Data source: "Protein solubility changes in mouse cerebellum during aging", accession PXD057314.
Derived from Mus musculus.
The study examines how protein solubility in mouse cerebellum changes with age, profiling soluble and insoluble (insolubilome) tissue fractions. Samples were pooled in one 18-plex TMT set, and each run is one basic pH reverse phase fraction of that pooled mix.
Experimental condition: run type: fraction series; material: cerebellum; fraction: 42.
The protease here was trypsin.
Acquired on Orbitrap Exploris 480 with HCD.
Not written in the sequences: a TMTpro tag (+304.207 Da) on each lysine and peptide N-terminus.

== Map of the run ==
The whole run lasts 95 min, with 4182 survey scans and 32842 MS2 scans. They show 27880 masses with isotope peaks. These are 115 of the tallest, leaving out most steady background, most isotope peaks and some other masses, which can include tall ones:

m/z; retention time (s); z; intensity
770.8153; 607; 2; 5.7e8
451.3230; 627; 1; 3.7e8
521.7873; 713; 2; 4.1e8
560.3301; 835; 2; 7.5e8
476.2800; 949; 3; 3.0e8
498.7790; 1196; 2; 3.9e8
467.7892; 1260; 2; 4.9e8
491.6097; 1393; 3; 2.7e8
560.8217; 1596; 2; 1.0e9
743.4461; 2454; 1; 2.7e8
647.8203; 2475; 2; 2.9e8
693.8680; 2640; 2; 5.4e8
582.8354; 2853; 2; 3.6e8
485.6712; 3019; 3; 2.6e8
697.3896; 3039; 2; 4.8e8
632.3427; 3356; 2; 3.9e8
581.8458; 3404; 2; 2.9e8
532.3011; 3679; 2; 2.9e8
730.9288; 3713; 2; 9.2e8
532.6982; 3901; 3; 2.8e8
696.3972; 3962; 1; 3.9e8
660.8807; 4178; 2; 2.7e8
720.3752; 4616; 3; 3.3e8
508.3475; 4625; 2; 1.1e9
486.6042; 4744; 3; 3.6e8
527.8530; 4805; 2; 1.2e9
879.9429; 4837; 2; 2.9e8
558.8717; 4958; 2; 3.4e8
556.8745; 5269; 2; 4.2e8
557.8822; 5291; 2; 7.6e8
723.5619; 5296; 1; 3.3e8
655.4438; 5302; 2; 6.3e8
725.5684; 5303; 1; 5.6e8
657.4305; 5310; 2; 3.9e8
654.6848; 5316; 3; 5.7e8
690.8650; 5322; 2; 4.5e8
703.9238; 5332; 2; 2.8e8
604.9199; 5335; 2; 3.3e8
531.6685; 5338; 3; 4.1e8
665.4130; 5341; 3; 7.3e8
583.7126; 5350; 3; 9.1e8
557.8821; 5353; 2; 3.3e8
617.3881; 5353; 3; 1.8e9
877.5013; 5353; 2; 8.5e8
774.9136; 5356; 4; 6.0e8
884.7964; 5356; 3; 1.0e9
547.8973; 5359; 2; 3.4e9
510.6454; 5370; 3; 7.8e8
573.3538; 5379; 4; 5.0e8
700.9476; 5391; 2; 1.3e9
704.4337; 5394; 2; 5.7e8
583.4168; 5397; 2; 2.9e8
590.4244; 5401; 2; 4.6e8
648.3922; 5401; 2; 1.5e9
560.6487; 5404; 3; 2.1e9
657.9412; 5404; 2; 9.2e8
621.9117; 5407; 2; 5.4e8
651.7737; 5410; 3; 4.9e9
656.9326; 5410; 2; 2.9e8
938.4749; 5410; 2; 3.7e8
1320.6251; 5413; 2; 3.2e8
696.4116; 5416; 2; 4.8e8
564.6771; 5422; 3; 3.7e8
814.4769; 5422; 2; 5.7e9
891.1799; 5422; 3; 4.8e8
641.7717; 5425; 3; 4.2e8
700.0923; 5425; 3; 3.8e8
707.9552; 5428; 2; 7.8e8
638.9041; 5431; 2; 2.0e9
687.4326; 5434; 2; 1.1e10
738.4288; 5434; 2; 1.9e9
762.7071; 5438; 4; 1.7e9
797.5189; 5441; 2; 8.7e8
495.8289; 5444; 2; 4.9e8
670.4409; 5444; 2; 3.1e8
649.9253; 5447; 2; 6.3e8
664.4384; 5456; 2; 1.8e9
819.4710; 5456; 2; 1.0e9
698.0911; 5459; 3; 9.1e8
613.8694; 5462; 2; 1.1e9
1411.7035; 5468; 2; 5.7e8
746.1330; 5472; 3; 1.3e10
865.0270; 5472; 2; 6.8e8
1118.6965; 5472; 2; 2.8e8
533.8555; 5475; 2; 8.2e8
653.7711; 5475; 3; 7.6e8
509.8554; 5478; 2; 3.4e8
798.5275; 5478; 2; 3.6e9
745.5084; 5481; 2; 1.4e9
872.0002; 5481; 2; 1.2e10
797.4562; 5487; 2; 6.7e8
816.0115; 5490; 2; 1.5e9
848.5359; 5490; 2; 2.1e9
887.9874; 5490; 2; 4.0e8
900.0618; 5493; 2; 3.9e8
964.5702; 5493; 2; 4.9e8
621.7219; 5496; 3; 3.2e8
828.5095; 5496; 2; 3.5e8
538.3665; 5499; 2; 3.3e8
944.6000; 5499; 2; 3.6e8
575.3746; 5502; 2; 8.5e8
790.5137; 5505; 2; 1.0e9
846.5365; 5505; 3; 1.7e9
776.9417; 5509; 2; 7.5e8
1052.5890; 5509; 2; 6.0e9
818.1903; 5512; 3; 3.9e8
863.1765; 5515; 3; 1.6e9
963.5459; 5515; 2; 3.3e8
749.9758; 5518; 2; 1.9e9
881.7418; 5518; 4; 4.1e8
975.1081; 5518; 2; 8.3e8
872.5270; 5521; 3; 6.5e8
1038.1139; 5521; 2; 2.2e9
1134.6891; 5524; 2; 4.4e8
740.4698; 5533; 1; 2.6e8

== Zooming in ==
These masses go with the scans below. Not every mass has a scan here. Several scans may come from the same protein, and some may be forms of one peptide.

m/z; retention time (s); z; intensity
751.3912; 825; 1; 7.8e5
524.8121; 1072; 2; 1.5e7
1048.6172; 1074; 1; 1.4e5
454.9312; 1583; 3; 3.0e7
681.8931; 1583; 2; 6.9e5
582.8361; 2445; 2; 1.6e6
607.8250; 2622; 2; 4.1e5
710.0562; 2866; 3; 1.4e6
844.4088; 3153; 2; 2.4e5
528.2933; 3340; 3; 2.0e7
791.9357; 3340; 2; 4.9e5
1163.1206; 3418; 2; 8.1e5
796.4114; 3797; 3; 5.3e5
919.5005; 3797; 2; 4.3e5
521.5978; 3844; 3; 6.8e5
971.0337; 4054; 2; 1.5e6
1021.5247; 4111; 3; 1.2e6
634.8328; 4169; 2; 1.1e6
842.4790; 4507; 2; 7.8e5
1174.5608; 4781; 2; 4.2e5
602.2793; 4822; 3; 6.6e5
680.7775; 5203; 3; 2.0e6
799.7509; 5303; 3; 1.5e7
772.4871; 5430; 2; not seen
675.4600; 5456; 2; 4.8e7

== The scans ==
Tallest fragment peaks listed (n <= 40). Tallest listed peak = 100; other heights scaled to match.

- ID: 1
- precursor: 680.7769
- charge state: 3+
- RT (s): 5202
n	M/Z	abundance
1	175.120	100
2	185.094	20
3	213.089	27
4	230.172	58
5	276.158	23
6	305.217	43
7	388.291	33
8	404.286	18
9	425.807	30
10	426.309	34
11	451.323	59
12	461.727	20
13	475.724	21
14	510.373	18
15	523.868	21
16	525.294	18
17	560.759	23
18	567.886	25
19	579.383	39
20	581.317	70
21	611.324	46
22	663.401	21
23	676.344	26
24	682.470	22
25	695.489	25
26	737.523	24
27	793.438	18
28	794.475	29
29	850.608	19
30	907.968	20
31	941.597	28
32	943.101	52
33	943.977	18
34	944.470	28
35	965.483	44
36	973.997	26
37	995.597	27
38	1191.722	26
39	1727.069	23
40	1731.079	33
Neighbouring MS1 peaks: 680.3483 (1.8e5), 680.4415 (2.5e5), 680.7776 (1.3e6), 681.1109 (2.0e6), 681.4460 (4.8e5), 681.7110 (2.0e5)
Match: KLPVSLSQQK (near certain)
Peaks accounted for: 305.217 -> tag ion, 425.807 -> b2++, 451.323 -> y1+, 523.868 -> b4++, 579.383 -> y2+, 737.523 -> b1+, 794.475 -> y4+, 850.608 -> b2+

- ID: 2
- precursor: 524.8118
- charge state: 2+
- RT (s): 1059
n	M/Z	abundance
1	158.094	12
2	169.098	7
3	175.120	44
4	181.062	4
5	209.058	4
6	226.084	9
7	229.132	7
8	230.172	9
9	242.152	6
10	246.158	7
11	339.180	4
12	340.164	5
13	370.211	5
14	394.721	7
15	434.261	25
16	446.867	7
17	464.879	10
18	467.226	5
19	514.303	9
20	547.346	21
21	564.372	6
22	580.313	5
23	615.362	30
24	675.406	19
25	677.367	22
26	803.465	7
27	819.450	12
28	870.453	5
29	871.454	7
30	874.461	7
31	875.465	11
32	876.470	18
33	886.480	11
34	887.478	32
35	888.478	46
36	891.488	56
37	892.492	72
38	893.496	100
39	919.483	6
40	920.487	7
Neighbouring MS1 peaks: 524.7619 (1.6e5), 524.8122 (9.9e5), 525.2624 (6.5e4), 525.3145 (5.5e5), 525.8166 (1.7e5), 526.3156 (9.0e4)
Match: ELQAGAR (very likely); EQIGAAR (long shot); EAGIQAR (long shot)
More than one peptide fits the precursor and some of the fragments.
Peaks accounted for, taking the likeliest candidate: 158.094 -> y1-NH3+, 175.120 -> y1+, 229.132 -> y2-NH3+, 246.158 -> y2+, 370.211 -> internal LQAG, 434.261 -> b1+, 547.346 -> b2+, 615.362 -> y6+, 675.406 -> b3+, 803.465 -> b5+

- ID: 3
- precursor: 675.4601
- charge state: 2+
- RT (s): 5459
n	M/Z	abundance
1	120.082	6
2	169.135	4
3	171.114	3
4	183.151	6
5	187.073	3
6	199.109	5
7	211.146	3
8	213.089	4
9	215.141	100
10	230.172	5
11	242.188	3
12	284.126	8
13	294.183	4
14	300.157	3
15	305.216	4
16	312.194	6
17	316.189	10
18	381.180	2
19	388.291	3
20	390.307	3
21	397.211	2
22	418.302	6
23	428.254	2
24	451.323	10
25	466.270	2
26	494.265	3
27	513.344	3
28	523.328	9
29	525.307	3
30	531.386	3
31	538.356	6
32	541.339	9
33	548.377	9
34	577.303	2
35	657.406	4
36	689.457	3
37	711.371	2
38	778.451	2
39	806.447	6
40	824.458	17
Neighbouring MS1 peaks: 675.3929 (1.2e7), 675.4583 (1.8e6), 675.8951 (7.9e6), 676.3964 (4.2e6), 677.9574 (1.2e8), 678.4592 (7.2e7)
Match: ILASLPK (toss-up); LLASLPK (toss-up)
The I/L forms fit the peaks equally well.
Peaks accounted for, taking the likeliest candidate: 305.216 -> tag ion, 390.307 -> a1+, 418.302 -> b1+, 451.323 -> y1+, 531.386 -> b2+, 548.377 -> y2+, 689.457 -> b4+

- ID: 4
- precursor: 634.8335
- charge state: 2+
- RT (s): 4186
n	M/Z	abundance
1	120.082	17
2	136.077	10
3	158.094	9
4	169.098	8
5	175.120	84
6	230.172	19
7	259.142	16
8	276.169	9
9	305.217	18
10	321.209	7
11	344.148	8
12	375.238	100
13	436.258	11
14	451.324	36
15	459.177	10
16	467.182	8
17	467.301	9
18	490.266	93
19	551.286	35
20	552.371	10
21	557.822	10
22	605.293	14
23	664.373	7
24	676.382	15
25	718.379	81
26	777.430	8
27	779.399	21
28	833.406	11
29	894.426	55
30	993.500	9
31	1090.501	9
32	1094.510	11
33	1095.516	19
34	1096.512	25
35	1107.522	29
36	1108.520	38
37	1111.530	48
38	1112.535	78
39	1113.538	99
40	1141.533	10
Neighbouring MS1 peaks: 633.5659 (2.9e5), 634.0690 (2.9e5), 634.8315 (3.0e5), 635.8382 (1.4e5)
Match: MDIDDVTR (near certain)
Peaks accounted for: 158.094 -> y1-NH3+, 175.120 -> y1+, 259.142 -> y2-NH3+, 276.169 -> y2+, 305.217 -> tag ion, 344.148 -> internal DID, 375.238 -> y3+, 436.258 -> b1+, 459.177 -> internal DIDD, 490.266 -> y4+, 551.286 -> b2+, 605.293 -> y5+, 664.373 -> b3+, 718.379 -> y6+, 779.399 -> b4+, 833.406 -> y7+, 894.426 -> b5+, 993.500 -> b6+

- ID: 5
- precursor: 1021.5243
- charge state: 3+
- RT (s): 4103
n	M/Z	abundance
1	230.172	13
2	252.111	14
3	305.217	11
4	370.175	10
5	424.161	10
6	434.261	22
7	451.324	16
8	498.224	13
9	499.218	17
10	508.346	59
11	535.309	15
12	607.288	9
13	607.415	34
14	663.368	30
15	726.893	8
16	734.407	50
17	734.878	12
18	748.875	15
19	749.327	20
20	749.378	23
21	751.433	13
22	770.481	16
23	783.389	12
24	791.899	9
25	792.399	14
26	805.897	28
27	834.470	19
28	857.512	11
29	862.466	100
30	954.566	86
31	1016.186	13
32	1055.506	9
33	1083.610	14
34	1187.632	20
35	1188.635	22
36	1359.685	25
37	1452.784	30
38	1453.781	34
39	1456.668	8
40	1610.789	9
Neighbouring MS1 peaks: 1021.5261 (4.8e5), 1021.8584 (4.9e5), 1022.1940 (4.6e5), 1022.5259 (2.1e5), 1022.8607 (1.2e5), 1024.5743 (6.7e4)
Match: ETQAQPLDGDHNPGSQEPSYVGK (near certain)
Peaks accounted for: 252.111 -> internal HN, 305.217 -> tag ion, 370.175 -> internal PGSQ, 424.161 -> internal GDHN, 434.261 -> b1+, 451.324 -> y1+, 498.224 -> internal PLDGD, 499.218 -> internal PGSQE, 508.346 -> y2+, 535.309 -> b2+, 607.415 -> y3+, 663.368 -> b3+, 726.893 -> y11++, 734.407 -> b4+, 748.875 -> b11++, 749.378 -> b11++ M+1, 770.481 -> y4+, 805.897 -> b12++, 834.470 -> a5+, 857.512 -> y5+, 862.466 -> b5+, 954.566 -> y6+, 1083.610 -> y7+, 1187.632 -> b8+, 1188.635 -> b8+ M+1, 1359.685 -> b10+, 1452.784 -> y11+, 1453.781 -> y11+ M+1, 1610.789 -> b12+

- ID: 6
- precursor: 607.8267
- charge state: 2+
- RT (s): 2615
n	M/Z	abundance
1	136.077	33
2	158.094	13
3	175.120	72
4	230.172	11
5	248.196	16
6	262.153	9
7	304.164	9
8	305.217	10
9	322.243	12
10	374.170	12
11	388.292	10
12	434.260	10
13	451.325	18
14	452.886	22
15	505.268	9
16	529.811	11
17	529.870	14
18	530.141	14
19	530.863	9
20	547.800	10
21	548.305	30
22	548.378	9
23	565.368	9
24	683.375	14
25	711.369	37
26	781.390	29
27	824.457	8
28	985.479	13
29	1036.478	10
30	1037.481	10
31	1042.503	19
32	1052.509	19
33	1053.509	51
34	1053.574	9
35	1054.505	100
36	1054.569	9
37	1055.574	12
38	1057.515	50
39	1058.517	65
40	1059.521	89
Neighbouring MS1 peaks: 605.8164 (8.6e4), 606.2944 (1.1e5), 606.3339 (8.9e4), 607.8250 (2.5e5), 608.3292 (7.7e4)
Match: ENYLSER (near certain)
Peaks accounted for: 136.077 -> Imm-Y, 158.094 -> y1-NH3+, 175.120 -> y1+, 304.164 -> y2+, 305.217 -> tag ion, 374.170 -> y3-NH3+, 434.260 -> b1+, 548.305 -> b2+, 683.375 -> a3+, 711.369 -> b3+, 781.390 -> y6+, 824.457 -> b4+

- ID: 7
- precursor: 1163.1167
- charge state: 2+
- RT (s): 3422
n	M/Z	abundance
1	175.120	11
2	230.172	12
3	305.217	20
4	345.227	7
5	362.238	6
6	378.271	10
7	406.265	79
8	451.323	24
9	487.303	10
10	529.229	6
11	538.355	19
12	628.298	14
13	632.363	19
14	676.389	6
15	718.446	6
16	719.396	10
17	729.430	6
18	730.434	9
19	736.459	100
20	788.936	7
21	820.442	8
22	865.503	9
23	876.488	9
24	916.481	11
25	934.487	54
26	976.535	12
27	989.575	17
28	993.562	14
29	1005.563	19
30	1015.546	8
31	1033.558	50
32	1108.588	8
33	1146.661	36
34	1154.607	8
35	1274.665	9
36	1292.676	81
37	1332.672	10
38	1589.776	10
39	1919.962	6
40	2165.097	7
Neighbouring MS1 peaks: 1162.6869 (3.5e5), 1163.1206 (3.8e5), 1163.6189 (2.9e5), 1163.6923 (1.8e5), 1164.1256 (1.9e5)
Match: TPESTNVPSDQEPTSK (near certain)
Peaks accounted for: 305.217 -> tag ion, 378.271 -> a1+, 406.265 -> b1+, 451.323 -> y1+, 529.229 -> internal PESTN, 538.355 -> y2+, 628.298 -> internal PESTNV, 632.363 -> b3+, 718.446 -> y4-H2O+, 719.396 -> b4+, 736.459 -> y4+, 820.442 -> b5+, 865.503 -> y5+, 916.481 -> b6-H2O+, 934.487 -> b6+, 976.535 -> y6-NH3+, 993.562 -> y6+, 1005.563 -> a7+, 1015.546 -> b7-H2O+, 1033.558 -> b7+, 1108.588 -> y7+, 1154.607 -> parent-NH3++, 1274.665 -> y9-H2O+, 1292.676 -> y9+, 1332.672 -> b10+, 1589.776 -> b12+, 1919.962 -> y15+

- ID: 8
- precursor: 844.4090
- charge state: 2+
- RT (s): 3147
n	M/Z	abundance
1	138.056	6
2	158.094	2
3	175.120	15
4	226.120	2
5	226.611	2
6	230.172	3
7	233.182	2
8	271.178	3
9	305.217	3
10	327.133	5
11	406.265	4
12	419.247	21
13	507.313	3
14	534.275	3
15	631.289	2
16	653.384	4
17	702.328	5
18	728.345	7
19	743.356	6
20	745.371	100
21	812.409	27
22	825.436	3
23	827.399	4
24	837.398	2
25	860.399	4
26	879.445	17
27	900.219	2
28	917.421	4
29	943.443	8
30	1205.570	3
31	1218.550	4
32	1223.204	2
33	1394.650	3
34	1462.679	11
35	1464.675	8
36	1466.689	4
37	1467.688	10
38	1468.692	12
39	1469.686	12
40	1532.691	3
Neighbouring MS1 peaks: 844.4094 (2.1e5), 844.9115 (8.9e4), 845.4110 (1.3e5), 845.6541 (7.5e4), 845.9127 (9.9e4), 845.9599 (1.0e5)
Match: TTSSM(ox)DPNDMLR (near certain)
Peaks accounted for: 158.094 -> y1-NH3+, 175.120 -> y1+, 271.178 -> y2-NH3+, 305.217 -> tag ion, 327.133 -> internal DPN, 406.265 -> b1+, 419.247 -> y3+, 507.313 -> b2+, 534.275 -> y4+, 631.289 -> y5-NH3+, 728.345 -> y6-NH3+, 745.371 -> y6+, 812.409 -> parent-CH4SO++, 860.399 -> y7+, 879.445 -> b6-CH4SO+, 943.443 -> b6+, 1205.570 -> b9-CH4SO+, 1218.550 -> y11-CH4SO+

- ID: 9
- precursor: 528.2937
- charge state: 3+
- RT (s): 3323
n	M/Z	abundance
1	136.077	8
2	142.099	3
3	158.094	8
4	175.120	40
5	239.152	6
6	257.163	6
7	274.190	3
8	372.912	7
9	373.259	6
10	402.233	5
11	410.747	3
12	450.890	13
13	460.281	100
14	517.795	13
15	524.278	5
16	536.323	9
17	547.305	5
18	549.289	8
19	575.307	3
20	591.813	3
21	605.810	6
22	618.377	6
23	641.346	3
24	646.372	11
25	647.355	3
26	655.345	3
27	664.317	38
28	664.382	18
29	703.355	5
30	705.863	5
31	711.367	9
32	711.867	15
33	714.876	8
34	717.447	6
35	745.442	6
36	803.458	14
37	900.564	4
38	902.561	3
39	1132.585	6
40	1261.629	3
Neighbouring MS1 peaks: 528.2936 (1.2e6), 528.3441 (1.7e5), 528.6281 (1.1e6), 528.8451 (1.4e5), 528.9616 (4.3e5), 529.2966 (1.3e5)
Match: EDDVRQYVVR (near certain)
Peaks accounted for: 136.077 -> Imm-Y, 158.094 -> y1-NH3+, 175.120 -> y1+, 257.163 -> y2-NH3+, 274.190 -> y2+, 373.259 -> y3+, 402.233 -> y6-NH3++, 410.747 -> y6++, 460.281 -> y7++, 517.795 -> y8++, 524.278 -> b6++, 536.323 -> y4+, 547.305 -> internal VRQY, 549.289 -> b2+, 575.307 -> y9++, 605.810 -> b7++, 647.355 -> y5-NH3+, 655.345 -> b8++, 664.317 -> b3+, 664.382 -> y5+, 803.458 -> y6-NH3+, 1132.585 -> y9-NH3+

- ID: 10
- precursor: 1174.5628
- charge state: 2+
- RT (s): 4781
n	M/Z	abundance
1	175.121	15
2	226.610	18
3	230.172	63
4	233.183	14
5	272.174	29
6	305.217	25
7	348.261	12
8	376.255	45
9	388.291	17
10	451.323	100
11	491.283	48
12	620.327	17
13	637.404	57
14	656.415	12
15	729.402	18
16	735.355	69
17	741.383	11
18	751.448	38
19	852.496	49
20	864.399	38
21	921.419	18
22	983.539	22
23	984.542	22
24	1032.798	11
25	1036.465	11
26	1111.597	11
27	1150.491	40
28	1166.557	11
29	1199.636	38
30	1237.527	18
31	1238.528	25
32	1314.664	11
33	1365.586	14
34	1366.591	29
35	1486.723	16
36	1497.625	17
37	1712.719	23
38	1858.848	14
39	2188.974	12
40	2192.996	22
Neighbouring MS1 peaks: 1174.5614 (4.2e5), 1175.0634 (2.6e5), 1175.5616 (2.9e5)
Match: ADEDEGNDSQMTNWK (near certain)
Peaks accounted for: 305.217 -> tag ion, 348.261 -> a1+, 376.255 -> b1+, 451.323 -> y1+, 491.283 -> b2+, 620.327 -> b3+, 637.404 -> y2+, 735.355 -> b4+, 751.448 -> y3+, 852.496 -> y4+, 864.399 -> b5+, 921.419 -> b6+, 983.539 -> y5+, 984.542 -> y5+ M+1, 1111.597 -> y6+, 1150.491 -> b8+, 1237.527 -> b9+, 1238.528 -> b9+ M+1, 1365.586 -> b10+

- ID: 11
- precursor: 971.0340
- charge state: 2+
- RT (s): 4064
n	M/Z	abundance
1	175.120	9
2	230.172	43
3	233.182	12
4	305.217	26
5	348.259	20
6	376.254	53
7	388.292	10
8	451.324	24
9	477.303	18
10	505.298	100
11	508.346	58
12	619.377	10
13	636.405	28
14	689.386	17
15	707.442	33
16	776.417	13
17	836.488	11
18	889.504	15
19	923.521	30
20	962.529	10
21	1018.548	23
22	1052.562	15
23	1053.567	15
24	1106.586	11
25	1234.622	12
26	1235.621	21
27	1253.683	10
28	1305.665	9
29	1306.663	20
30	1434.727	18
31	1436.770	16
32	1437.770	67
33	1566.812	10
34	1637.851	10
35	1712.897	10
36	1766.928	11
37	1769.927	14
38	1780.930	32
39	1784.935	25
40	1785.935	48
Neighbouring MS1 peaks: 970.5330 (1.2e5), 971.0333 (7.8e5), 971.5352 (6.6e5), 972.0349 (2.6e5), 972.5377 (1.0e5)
Match: AEPSSLESEAQGK (near certain)
Peaks accounted for: 305.217 -> tag ion, 348.259 -> a1+, 376.254 -> b1+, 451.324 -> y1+, 477.303 -> a2+, 505.298 -> b2+, 508.346 -> y2+, 619.377 -> y3-NH3+, 636.405 -> y3+, 689.386 -> b4+, 707.442 -> y4+, 776.417 -> b5+, 836.488 -> y5+, 889.504 -> b6+, 923.521 -> y6+, 962.529 -> parent-NH3++, 1018.548 -> b7+, 1052.562 -> y7+, 1053.567 -> y7+ M+1, 1234.622 -> b9+, 1305.665 -> b10+, 1436.770 -> y11+

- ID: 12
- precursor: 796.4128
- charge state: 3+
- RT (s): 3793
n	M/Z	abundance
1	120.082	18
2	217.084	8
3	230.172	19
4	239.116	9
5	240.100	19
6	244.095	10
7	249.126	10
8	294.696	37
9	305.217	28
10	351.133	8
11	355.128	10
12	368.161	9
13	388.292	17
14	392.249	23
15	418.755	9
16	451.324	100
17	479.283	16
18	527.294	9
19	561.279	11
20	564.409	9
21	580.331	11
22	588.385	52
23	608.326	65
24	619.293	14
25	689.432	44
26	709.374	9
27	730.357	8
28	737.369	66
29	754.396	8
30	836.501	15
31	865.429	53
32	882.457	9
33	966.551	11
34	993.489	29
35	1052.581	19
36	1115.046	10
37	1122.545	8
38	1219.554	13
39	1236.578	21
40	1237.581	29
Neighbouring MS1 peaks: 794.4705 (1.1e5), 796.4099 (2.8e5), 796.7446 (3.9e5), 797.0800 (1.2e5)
Match: SSEEQQQDVSEFTHK (near certain)
Peaks accounted for: 120.082 -> Imm-F, 217.084 -> internal SE, 239.116 -> internal TH, 244.095 -> internal QD, 249.126 -> internal FT, 294.696 -> y2++, 305.217 -> tag ion, 392.249 -> b1+, 418.755 -> y4++, 451.324 -> y1+, 479.283 -> b2+, 580.331 -> a3+, 588.385 -> y2+, 608.326 -> b3+, 689.432 -> y3+, 709.374 -> a4+, 737.369 -> b4+, 836.501 -> y4+, 865.429 -> b5+, 993.489 -> b6+, 1052.581 -> y6+, 1219.554 -> b8-NH3+, 1236.578 -> b8+, 1237.581 -> b8+ M+1

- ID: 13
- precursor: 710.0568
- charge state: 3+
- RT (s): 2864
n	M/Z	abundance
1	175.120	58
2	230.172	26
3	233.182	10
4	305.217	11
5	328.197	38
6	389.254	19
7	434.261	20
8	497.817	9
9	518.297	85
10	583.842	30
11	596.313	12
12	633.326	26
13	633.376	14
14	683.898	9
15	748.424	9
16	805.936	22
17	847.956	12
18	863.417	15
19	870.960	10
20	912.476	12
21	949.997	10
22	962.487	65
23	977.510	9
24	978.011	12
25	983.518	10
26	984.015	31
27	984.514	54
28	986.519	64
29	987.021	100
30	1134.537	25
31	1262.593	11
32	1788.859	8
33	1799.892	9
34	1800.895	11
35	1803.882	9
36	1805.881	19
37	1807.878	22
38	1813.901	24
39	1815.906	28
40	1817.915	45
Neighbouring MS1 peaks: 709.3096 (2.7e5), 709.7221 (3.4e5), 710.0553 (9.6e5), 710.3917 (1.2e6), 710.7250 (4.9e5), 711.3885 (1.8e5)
Match: EKQGDVTEDETIR (near certain)
Peaks accounted for: 175.120 -> y1+, 305.217 -> tag ion, 389.254 -> y3+, 434.261 -> b1+, 497.817 -> b3++, 518.297 -> y4+, 583.842 -> b5++, 633.326 -> y5+, 633.376 -> b6++, 683.898 -> b7++, 748.424 -> b8++, 805.936 -> b9++, 847.956 -> y12++, 863.417 -> y7+, 912.476 -> b11-NH3++, 962.487 -> y8+, 1134.537 -> y10+, 1262.593 -> y11+

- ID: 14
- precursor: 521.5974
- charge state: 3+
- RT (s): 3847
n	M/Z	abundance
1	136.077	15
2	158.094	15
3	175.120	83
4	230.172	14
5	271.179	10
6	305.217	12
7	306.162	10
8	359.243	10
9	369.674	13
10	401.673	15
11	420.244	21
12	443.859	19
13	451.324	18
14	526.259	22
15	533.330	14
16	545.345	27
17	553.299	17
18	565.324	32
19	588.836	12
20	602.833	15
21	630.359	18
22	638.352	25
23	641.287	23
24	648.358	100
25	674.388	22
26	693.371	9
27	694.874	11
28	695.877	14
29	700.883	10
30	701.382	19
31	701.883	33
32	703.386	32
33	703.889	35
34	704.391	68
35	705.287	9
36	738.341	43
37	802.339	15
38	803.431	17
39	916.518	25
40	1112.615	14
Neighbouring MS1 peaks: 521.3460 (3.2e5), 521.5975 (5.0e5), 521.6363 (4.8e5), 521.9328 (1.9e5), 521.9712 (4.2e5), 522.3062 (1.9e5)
Match: DLDLPDM(ox)HMR (near certain)
Peaks accounted for: 158.094 -> y1-NH3+, 175.120 -> y1+, 305.217 -> tag ion, 306.162 -> y2+, 369.674 -> y6-CH4SO++, 401.673 -> y6++, 420.244 -> b1+, 526.259 -> y4-CH4SO+, 533.330 -> b2+, 641.287 -> y5-CH4SO+, 648.358 -> b3+, 705.287 -> y5+, 738.341 -> y6-CH4SO+, 802.339 -> y6+
Probable second peptide in the scan: EGRLEESVALR/3 at m/z 521.64, with 359.243 -> y3+, 545.345 -> y5+, 674.388 -> y6+, 803.431 -> y7+, 916.518 -> y8+

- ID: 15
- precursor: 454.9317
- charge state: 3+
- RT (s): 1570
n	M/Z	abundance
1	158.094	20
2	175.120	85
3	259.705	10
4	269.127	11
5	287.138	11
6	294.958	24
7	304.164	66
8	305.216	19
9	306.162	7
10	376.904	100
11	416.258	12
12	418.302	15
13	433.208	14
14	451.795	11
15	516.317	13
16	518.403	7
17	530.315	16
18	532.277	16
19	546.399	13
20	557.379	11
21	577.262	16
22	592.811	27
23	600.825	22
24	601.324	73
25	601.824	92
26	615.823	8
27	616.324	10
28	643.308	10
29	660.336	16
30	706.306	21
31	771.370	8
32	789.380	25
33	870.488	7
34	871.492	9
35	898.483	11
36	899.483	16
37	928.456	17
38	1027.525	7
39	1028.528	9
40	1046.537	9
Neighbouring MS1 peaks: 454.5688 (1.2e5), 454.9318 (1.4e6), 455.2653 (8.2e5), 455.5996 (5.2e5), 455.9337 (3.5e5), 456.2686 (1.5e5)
Match: LREQVEER (near certain)
Peaks accounted for: 158.094 -> y1-NH3+, 175.120 -> y1+, 287.138 -> y2-NH3+, 304.164 -> y2+, 305.216 -> tag ion, 416.258 -> b4++, 418.302 -> b1+, 433.208 -> y3+, 530.315 -> b6++, 532.277 -> y4+, 557.379 -> b2-NH3+, 643.308 -> y5-NH3+, 660.336 -> y5+, 771.370 -> y6-H2O+, 789.380 -> y6+, 928.456 -> y7-NH3+

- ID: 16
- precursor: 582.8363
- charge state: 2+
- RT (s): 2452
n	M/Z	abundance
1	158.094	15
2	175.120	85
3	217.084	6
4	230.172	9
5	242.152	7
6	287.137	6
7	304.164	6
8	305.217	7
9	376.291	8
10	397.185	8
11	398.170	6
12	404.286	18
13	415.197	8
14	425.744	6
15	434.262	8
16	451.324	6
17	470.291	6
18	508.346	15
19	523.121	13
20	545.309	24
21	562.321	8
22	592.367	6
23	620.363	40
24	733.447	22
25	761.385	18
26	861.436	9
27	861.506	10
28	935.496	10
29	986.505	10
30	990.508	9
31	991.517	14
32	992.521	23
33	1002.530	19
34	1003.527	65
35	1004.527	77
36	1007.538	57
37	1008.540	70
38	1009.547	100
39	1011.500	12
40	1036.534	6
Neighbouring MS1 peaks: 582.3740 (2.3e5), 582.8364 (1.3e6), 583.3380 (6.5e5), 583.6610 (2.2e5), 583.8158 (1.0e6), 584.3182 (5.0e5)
Match: ESVIQER (very likely)
Peaks accounted for: 158.094 -> y1-NH3+, 175.120 -> y1+, 287.137 -> y2-NH3+, 304.164 -> y2+, 305.217 -> tag ion, 415.197 -> y3-NH3+, 434.262 -> b1+, 545.309 -> y4+, 592.367 -> a3+, 620.363 -> b3+, 733.447 -> b4+, 861.506 -> b5+

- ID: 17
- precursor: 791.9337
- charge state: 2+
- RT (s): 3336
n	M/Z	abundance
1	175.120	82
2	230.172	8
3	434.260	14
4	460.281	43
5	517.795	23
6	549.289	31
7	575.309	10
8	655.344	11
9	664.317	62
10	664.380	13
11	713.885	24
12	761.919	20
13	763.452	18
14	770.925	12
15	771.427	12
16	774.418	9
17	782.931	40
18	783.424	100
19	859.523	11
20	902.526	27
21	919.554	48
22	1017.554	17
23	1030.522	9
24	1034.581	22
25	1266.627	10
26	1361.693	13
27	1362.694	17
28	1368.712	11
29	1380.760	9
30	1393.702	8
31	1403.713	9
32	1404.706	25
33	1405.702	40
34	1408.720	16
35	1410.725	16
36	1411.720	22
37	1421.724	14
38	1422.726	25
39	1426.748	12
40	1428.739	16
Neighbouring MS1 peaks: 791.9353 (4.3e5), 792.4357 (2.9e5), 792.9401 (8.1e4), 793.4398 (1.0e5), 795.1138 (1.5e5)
The same neutral mass as scan 9, in a different charge state and at about the same time. Shared peaks include that scan's b2+, b3+, b8++, y1+, y5+, y7++, y8++ and y9++.
Match: EDDVRQYVVR (near certain)
Peaks accounted for: 175.120 -> y1+, 434.260 -> b1+, 460.281 -> y7++, 517.795 -> y8++, 549.289 -> b2+, 575.309 -> y9++, 655.344 -> b8++, 664.317 -> b3+, 664.380 -> y5+, 782.931 -> parent-H2O++, 783.424 -> parent-NH3++, 902.526 -> y7-NH3+, 919.554 -> y7+, 1017.554 -> y8-NH3+, 1030.522 -> b6-NH3+, 1034.581 -> y8+

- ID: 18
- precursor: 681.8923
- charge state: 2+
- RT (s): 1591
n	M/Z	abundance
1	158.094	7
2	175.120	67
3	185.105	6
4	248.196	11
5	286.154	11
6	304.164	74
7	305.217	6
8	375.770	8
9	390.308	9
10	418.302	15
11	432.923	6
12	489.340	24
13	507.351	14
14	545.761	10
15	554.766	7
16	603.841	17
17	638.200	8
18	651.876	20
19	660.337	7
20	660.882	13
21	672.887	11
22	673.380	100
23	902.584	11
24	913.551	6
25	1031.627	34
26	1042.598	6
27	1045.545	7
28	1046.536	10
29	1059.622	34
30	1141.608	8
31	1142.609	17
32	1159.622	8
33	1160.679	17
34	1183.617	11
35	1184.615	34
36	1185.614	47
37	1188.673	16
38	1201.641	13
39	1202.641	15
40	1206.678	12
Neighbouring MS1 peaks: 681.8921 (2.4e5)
Same neutral mass as scan 15, at another charge and at about the same time. Recurring here: scan 15's b1+, y1+, y2+ and y5+.
Match: LREQVEER (likely); LRQLEDER (long shot)
More than one peptide fits the precursor and some of the fragments.
Peaks accounted for, taking the likeliest candidate: 158.094 -> y1-NH3+, 175.120 -> y1+, 286.154 -> y2-H2O+, 304.164 -> y2+, 305.217 -> tag ion, 390.308 -> a1+, 418.302 -> b1+, 660.337 -> y5+, 672.887 -> parent-H2O++, 673.380 -> parent-NH3++, 913.551 -> b5-NH3+, 1031.627 -> a6+, 1042.598 -> b6-NH3+, 1059.622 -> b6+, 1188.673 -> b7+

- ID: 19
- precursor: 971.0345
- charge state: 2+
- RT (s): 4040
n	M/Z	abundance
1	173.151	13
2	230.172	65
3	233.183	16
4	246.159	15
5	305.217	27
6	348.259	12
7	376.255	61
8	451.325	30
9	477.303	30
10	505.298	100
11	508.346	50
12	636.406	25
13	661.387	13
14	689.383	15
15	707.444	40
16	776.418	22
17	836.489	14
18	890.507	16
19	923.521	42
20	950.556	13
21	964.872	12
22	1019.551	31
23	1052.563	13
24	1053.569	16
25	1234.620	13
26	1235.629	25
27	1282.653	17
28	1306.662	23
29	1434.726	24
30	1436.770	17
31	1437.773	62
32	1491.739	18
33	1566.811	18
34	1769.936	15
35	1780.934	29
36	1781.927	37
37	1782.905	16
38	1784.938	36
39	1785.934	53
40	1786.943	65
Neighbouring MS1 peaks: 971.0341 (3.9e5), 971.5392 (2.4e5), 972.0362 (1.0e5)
Same precursor as scan 11 and at about the same time. Shared peaks include scan 11's y1+, y2+, y3+, y4+, y5+, y6+, y7+ and y11+.
Match: AEPSSLESEAQGK (near certain)
Peaks accounted for: 305.217 -> tag ion, 348.259 -> a1+, 376.255 -> b1+, 451.325 -> y1+, 477.303 -> a2+, 505.298 -> b2+, 508.346 -> y2+, 636.406 -> y3+, 661.387 -> a4+, 689.383 -> b4+, 707.444 -> y4+, 776.418 -> b5+, 836.489 -> y5+, 923.521 -> y6+, 1052.563 -> y7+, 1053.569 -> y7+ M+1, 1234.620 -> b9+, 1436.770 -> y11+

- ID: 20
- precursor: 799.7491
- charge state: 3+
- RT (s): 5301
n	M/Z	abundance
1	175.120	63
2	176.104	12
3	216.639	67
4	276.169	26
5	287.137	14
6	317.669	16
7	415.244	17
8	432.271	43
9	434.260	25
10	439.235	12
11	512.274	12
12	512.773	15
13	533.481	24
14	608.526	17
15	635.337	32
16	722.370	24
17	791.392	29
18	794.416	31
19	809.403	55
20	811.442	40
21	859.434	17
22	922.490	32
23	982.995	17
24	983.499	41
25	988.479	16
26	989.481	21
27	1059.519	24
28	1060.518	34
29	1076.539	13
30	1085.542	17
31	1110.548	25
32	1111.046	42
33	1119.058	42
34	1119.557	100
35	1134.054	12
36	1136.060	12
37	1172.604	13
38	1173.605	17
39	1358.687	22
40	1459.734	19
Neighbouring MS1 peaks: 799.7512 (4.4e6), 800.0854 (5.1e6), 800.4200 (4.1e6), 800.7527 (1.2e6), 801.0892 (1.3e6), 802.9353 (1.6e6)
Match: ESNSSLTGQLAELESDRTR (near certain)
Peaks accounted for: 175.120 -> y1+, 216.639 -> y3++, 276.169 -> y2+, 287.137 -> internal TGQ, 317.669 -> y5++, 415.244 -> y3-NH3+, 432.271 -> y3+, 434.260 -> b1+, 635.337 -> b3+, 722.370 -> b4+, 791.392 -> b5-H2O+, 809.403 -> b5+, 859.434 -> y7-NH3+, 922.490 -> b6+, 988.479 -> y8-NH3+, 1059.519 -> y9-NH3+, 1076.539 -> y9+, 1172.604 -> y10-NH3+, 1173.605 -> y10-NH3+ M+1

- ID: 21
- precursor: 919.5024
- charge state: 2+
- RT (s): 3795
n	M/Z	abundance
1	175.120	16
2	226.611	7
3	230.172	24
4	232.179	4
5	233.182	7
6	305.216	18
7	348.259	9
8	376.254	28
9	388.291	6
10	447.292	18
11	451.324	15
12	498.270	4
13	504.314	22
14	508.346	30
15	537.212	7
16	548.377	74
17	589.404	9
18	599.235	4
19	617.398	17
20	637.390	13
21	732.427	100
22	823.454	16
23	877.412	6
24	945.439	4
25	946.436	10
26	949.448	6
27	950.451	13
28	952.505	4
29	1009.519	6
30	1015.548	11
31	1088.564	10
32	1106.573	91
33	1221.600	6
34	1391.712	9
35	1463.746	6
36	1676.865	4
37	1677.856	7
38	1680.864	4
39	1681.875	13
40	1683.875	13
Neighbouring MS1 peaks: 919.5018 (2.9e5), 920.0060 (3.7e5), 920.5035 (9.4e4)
Match: AAGLDPGEGEEGK (near certain)
Peaks accounted for: 305.216 -> tag ion, 348.259 -> a1+, 376.254 -> b1+, 447.292 -> b2+, 451.324 -> y1+, 504.314 -> b3+, 508.346 -> y2+, 589.404 -> a4+, 599.235 -> internal PGEGEE, 617.398 -> b4+, 637.390 -> y3+, 732.427 -> b5+, 823.454 -> y5+, 952.505 -> y6+, 1009.519 -> y7+, 1015.548 -> b8+, 1088.564 -> y8-H2O+, 1106.573 -> y8+, 1221.600 -> y9+, 1391.712 -> y11+

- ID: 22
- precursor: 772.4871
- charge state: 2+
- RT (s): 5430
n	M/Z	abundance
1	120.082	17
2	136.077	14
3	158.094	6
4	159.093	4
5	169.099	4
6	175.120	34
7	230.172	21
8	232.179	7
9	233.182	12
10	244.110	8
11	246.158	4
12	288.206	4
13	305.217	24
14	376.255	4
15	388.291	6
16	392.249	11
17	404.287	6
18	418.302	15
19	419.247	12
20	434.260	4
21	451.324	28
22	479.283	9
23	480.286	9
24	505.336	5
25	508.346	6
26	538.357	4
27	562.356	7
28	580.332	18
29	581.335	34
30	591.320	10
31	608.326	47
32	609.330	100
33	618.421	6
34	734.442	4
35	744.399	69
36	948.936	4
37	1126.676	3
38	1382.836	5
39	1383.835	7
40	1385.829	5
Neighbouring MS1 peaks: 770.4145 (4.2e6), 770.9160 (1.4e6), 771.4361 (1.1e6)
Match: LSLLSSTSK (very likely)
Peaks accounted for: 305.217 -> tag ion, 418.302 -> b1+, 451.324 -> y1+, 505.336 -> b2+, 538.357 -> y2+, 618.421 -> b3+, 1126.676 -> y8+

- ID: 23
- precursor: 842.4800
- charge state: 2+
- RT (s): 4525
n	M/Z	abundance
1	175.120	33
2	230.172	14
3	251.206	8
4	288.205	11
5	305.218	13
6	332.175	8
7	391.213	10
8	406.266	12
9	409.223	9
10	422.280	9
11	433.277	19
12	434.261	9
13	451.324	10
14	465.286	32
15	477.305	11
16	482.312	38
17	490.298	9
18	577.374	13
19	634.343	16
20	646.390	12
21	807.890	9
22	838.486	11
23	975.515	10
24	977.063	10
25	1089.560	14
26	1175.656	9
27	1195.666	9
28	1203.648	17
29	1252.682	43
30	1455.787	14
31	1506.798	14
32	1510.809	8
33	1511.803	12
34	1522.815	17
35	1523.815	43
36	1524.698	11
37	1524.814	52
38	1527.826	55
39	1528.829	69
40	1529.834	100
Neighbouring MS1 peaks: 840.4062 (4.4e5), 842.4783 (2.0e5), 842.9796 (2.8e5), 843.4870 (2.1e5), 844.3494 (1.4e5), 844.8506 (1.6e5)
Match: QGGVAEENLPPIR (near certain)
Peaks accounted for: 175.120 -> y1+, 288.205 -> y2+, 305.218 -> tag ion, 433.277 -> b1+, 465.286 -> y4-NH3+, 482.312 -> y4+, 490.298 -> b2+, 646.390 -> b4+, 838.486 -> y7+, 975.515 -> b7+, 1089.560 -> b8+

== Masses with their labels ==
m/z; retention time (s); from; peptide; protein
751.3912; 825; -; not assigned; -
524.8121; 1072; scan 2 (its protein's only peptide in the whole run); ELQAGAR; Vmo1 (rests on one peptide)
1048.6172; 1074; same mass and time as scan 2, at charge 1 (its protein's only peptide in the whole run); ELQAGAR; Vmo1 (rests on one peptide)
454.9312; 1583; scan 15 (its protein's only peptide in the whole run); LREQVEER; Nop56 (rests on one peptide)
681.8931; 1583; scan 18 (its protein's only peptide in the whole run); LREQVEER (uncertain); Nop56, if the peptide is right (rests on one peptide)
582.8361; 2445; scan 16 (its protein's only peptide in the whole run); ESVIQER; Peg3 (or a close relative) (rests on one peptide)
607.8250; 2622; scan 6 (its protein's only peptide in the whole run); ENYLSER; Trak1 (rests on one peptide)
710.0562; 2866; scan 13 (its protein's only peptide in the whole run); EKQGDVTEDETIR; Vps36 (rests on one peptide)
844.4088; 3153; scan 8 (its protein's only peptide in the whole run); TTSSM(ox)DPNDMLR; Mark1 (rests on one peptide)
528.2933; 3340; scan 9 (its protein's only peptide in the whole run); EDDVRQYVVR; Rps6 (rests on one peptide)
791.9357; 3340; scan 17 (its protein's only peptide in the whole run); EDDVRQYVVR; Rps6 (rests on one peptide)
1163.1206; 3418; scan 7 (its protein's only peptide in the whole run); TPESTNVPSDQEPTSK; Pcm1 (rests on one peptide)
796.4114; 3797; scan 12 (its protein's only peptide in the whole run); SSEEQQQDVSEFTHK; Usp28 (rests on one peptide)
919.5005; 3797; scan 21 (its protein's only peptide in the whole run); AAGLDPGEGEEGK; Wdr81 (rests on one peptide)
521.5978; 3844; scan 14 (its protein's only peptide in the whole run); DLDLPDM(ox)HMR; Phc2 (rests on one peptide)
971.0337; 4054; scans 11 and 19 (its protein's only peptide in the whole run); AEPSSLESEAQGK; Epb41l3 (rests on one peptide)
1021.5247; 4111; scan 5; ETQAQPLDGDHNPGSQEPSYVGK; Pex16
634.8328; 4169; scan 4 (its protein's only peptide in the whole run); MDIDDVTR; Abca7 (rests on one peptide)
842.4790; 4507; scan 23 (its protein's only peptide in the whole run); QGGVAEENLPPIR; Rpap3 (rests on one peptide)
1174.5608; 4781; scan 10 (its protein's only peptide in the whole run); ADEDEGNDSQMTNWK; Zfyve9 (rests on one peptide)
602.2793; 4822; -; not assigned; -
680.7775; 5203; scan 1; KLPVSLSQQK; Pex16
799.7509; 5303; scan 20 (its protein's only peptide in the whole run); ESNSSLTGQLAELESDRTR; Ccdc136 (rests on one peptide)
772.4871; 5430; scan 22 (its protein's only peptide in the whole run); LSLLSSTSK; Tfap2b (or a close relative) (rests on one peptide)
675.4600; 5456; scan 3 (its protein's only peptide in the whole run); ILASLPK (I or L uncertain); Paox (rests on one peptide)

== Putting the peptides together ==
- Scans 1 and 5: 2 peptides of Peroxisomal membrane protein PEX16 (Pex16, Q91XC9). These scans cover residues 72-81 and 147-169 of its 336 residues.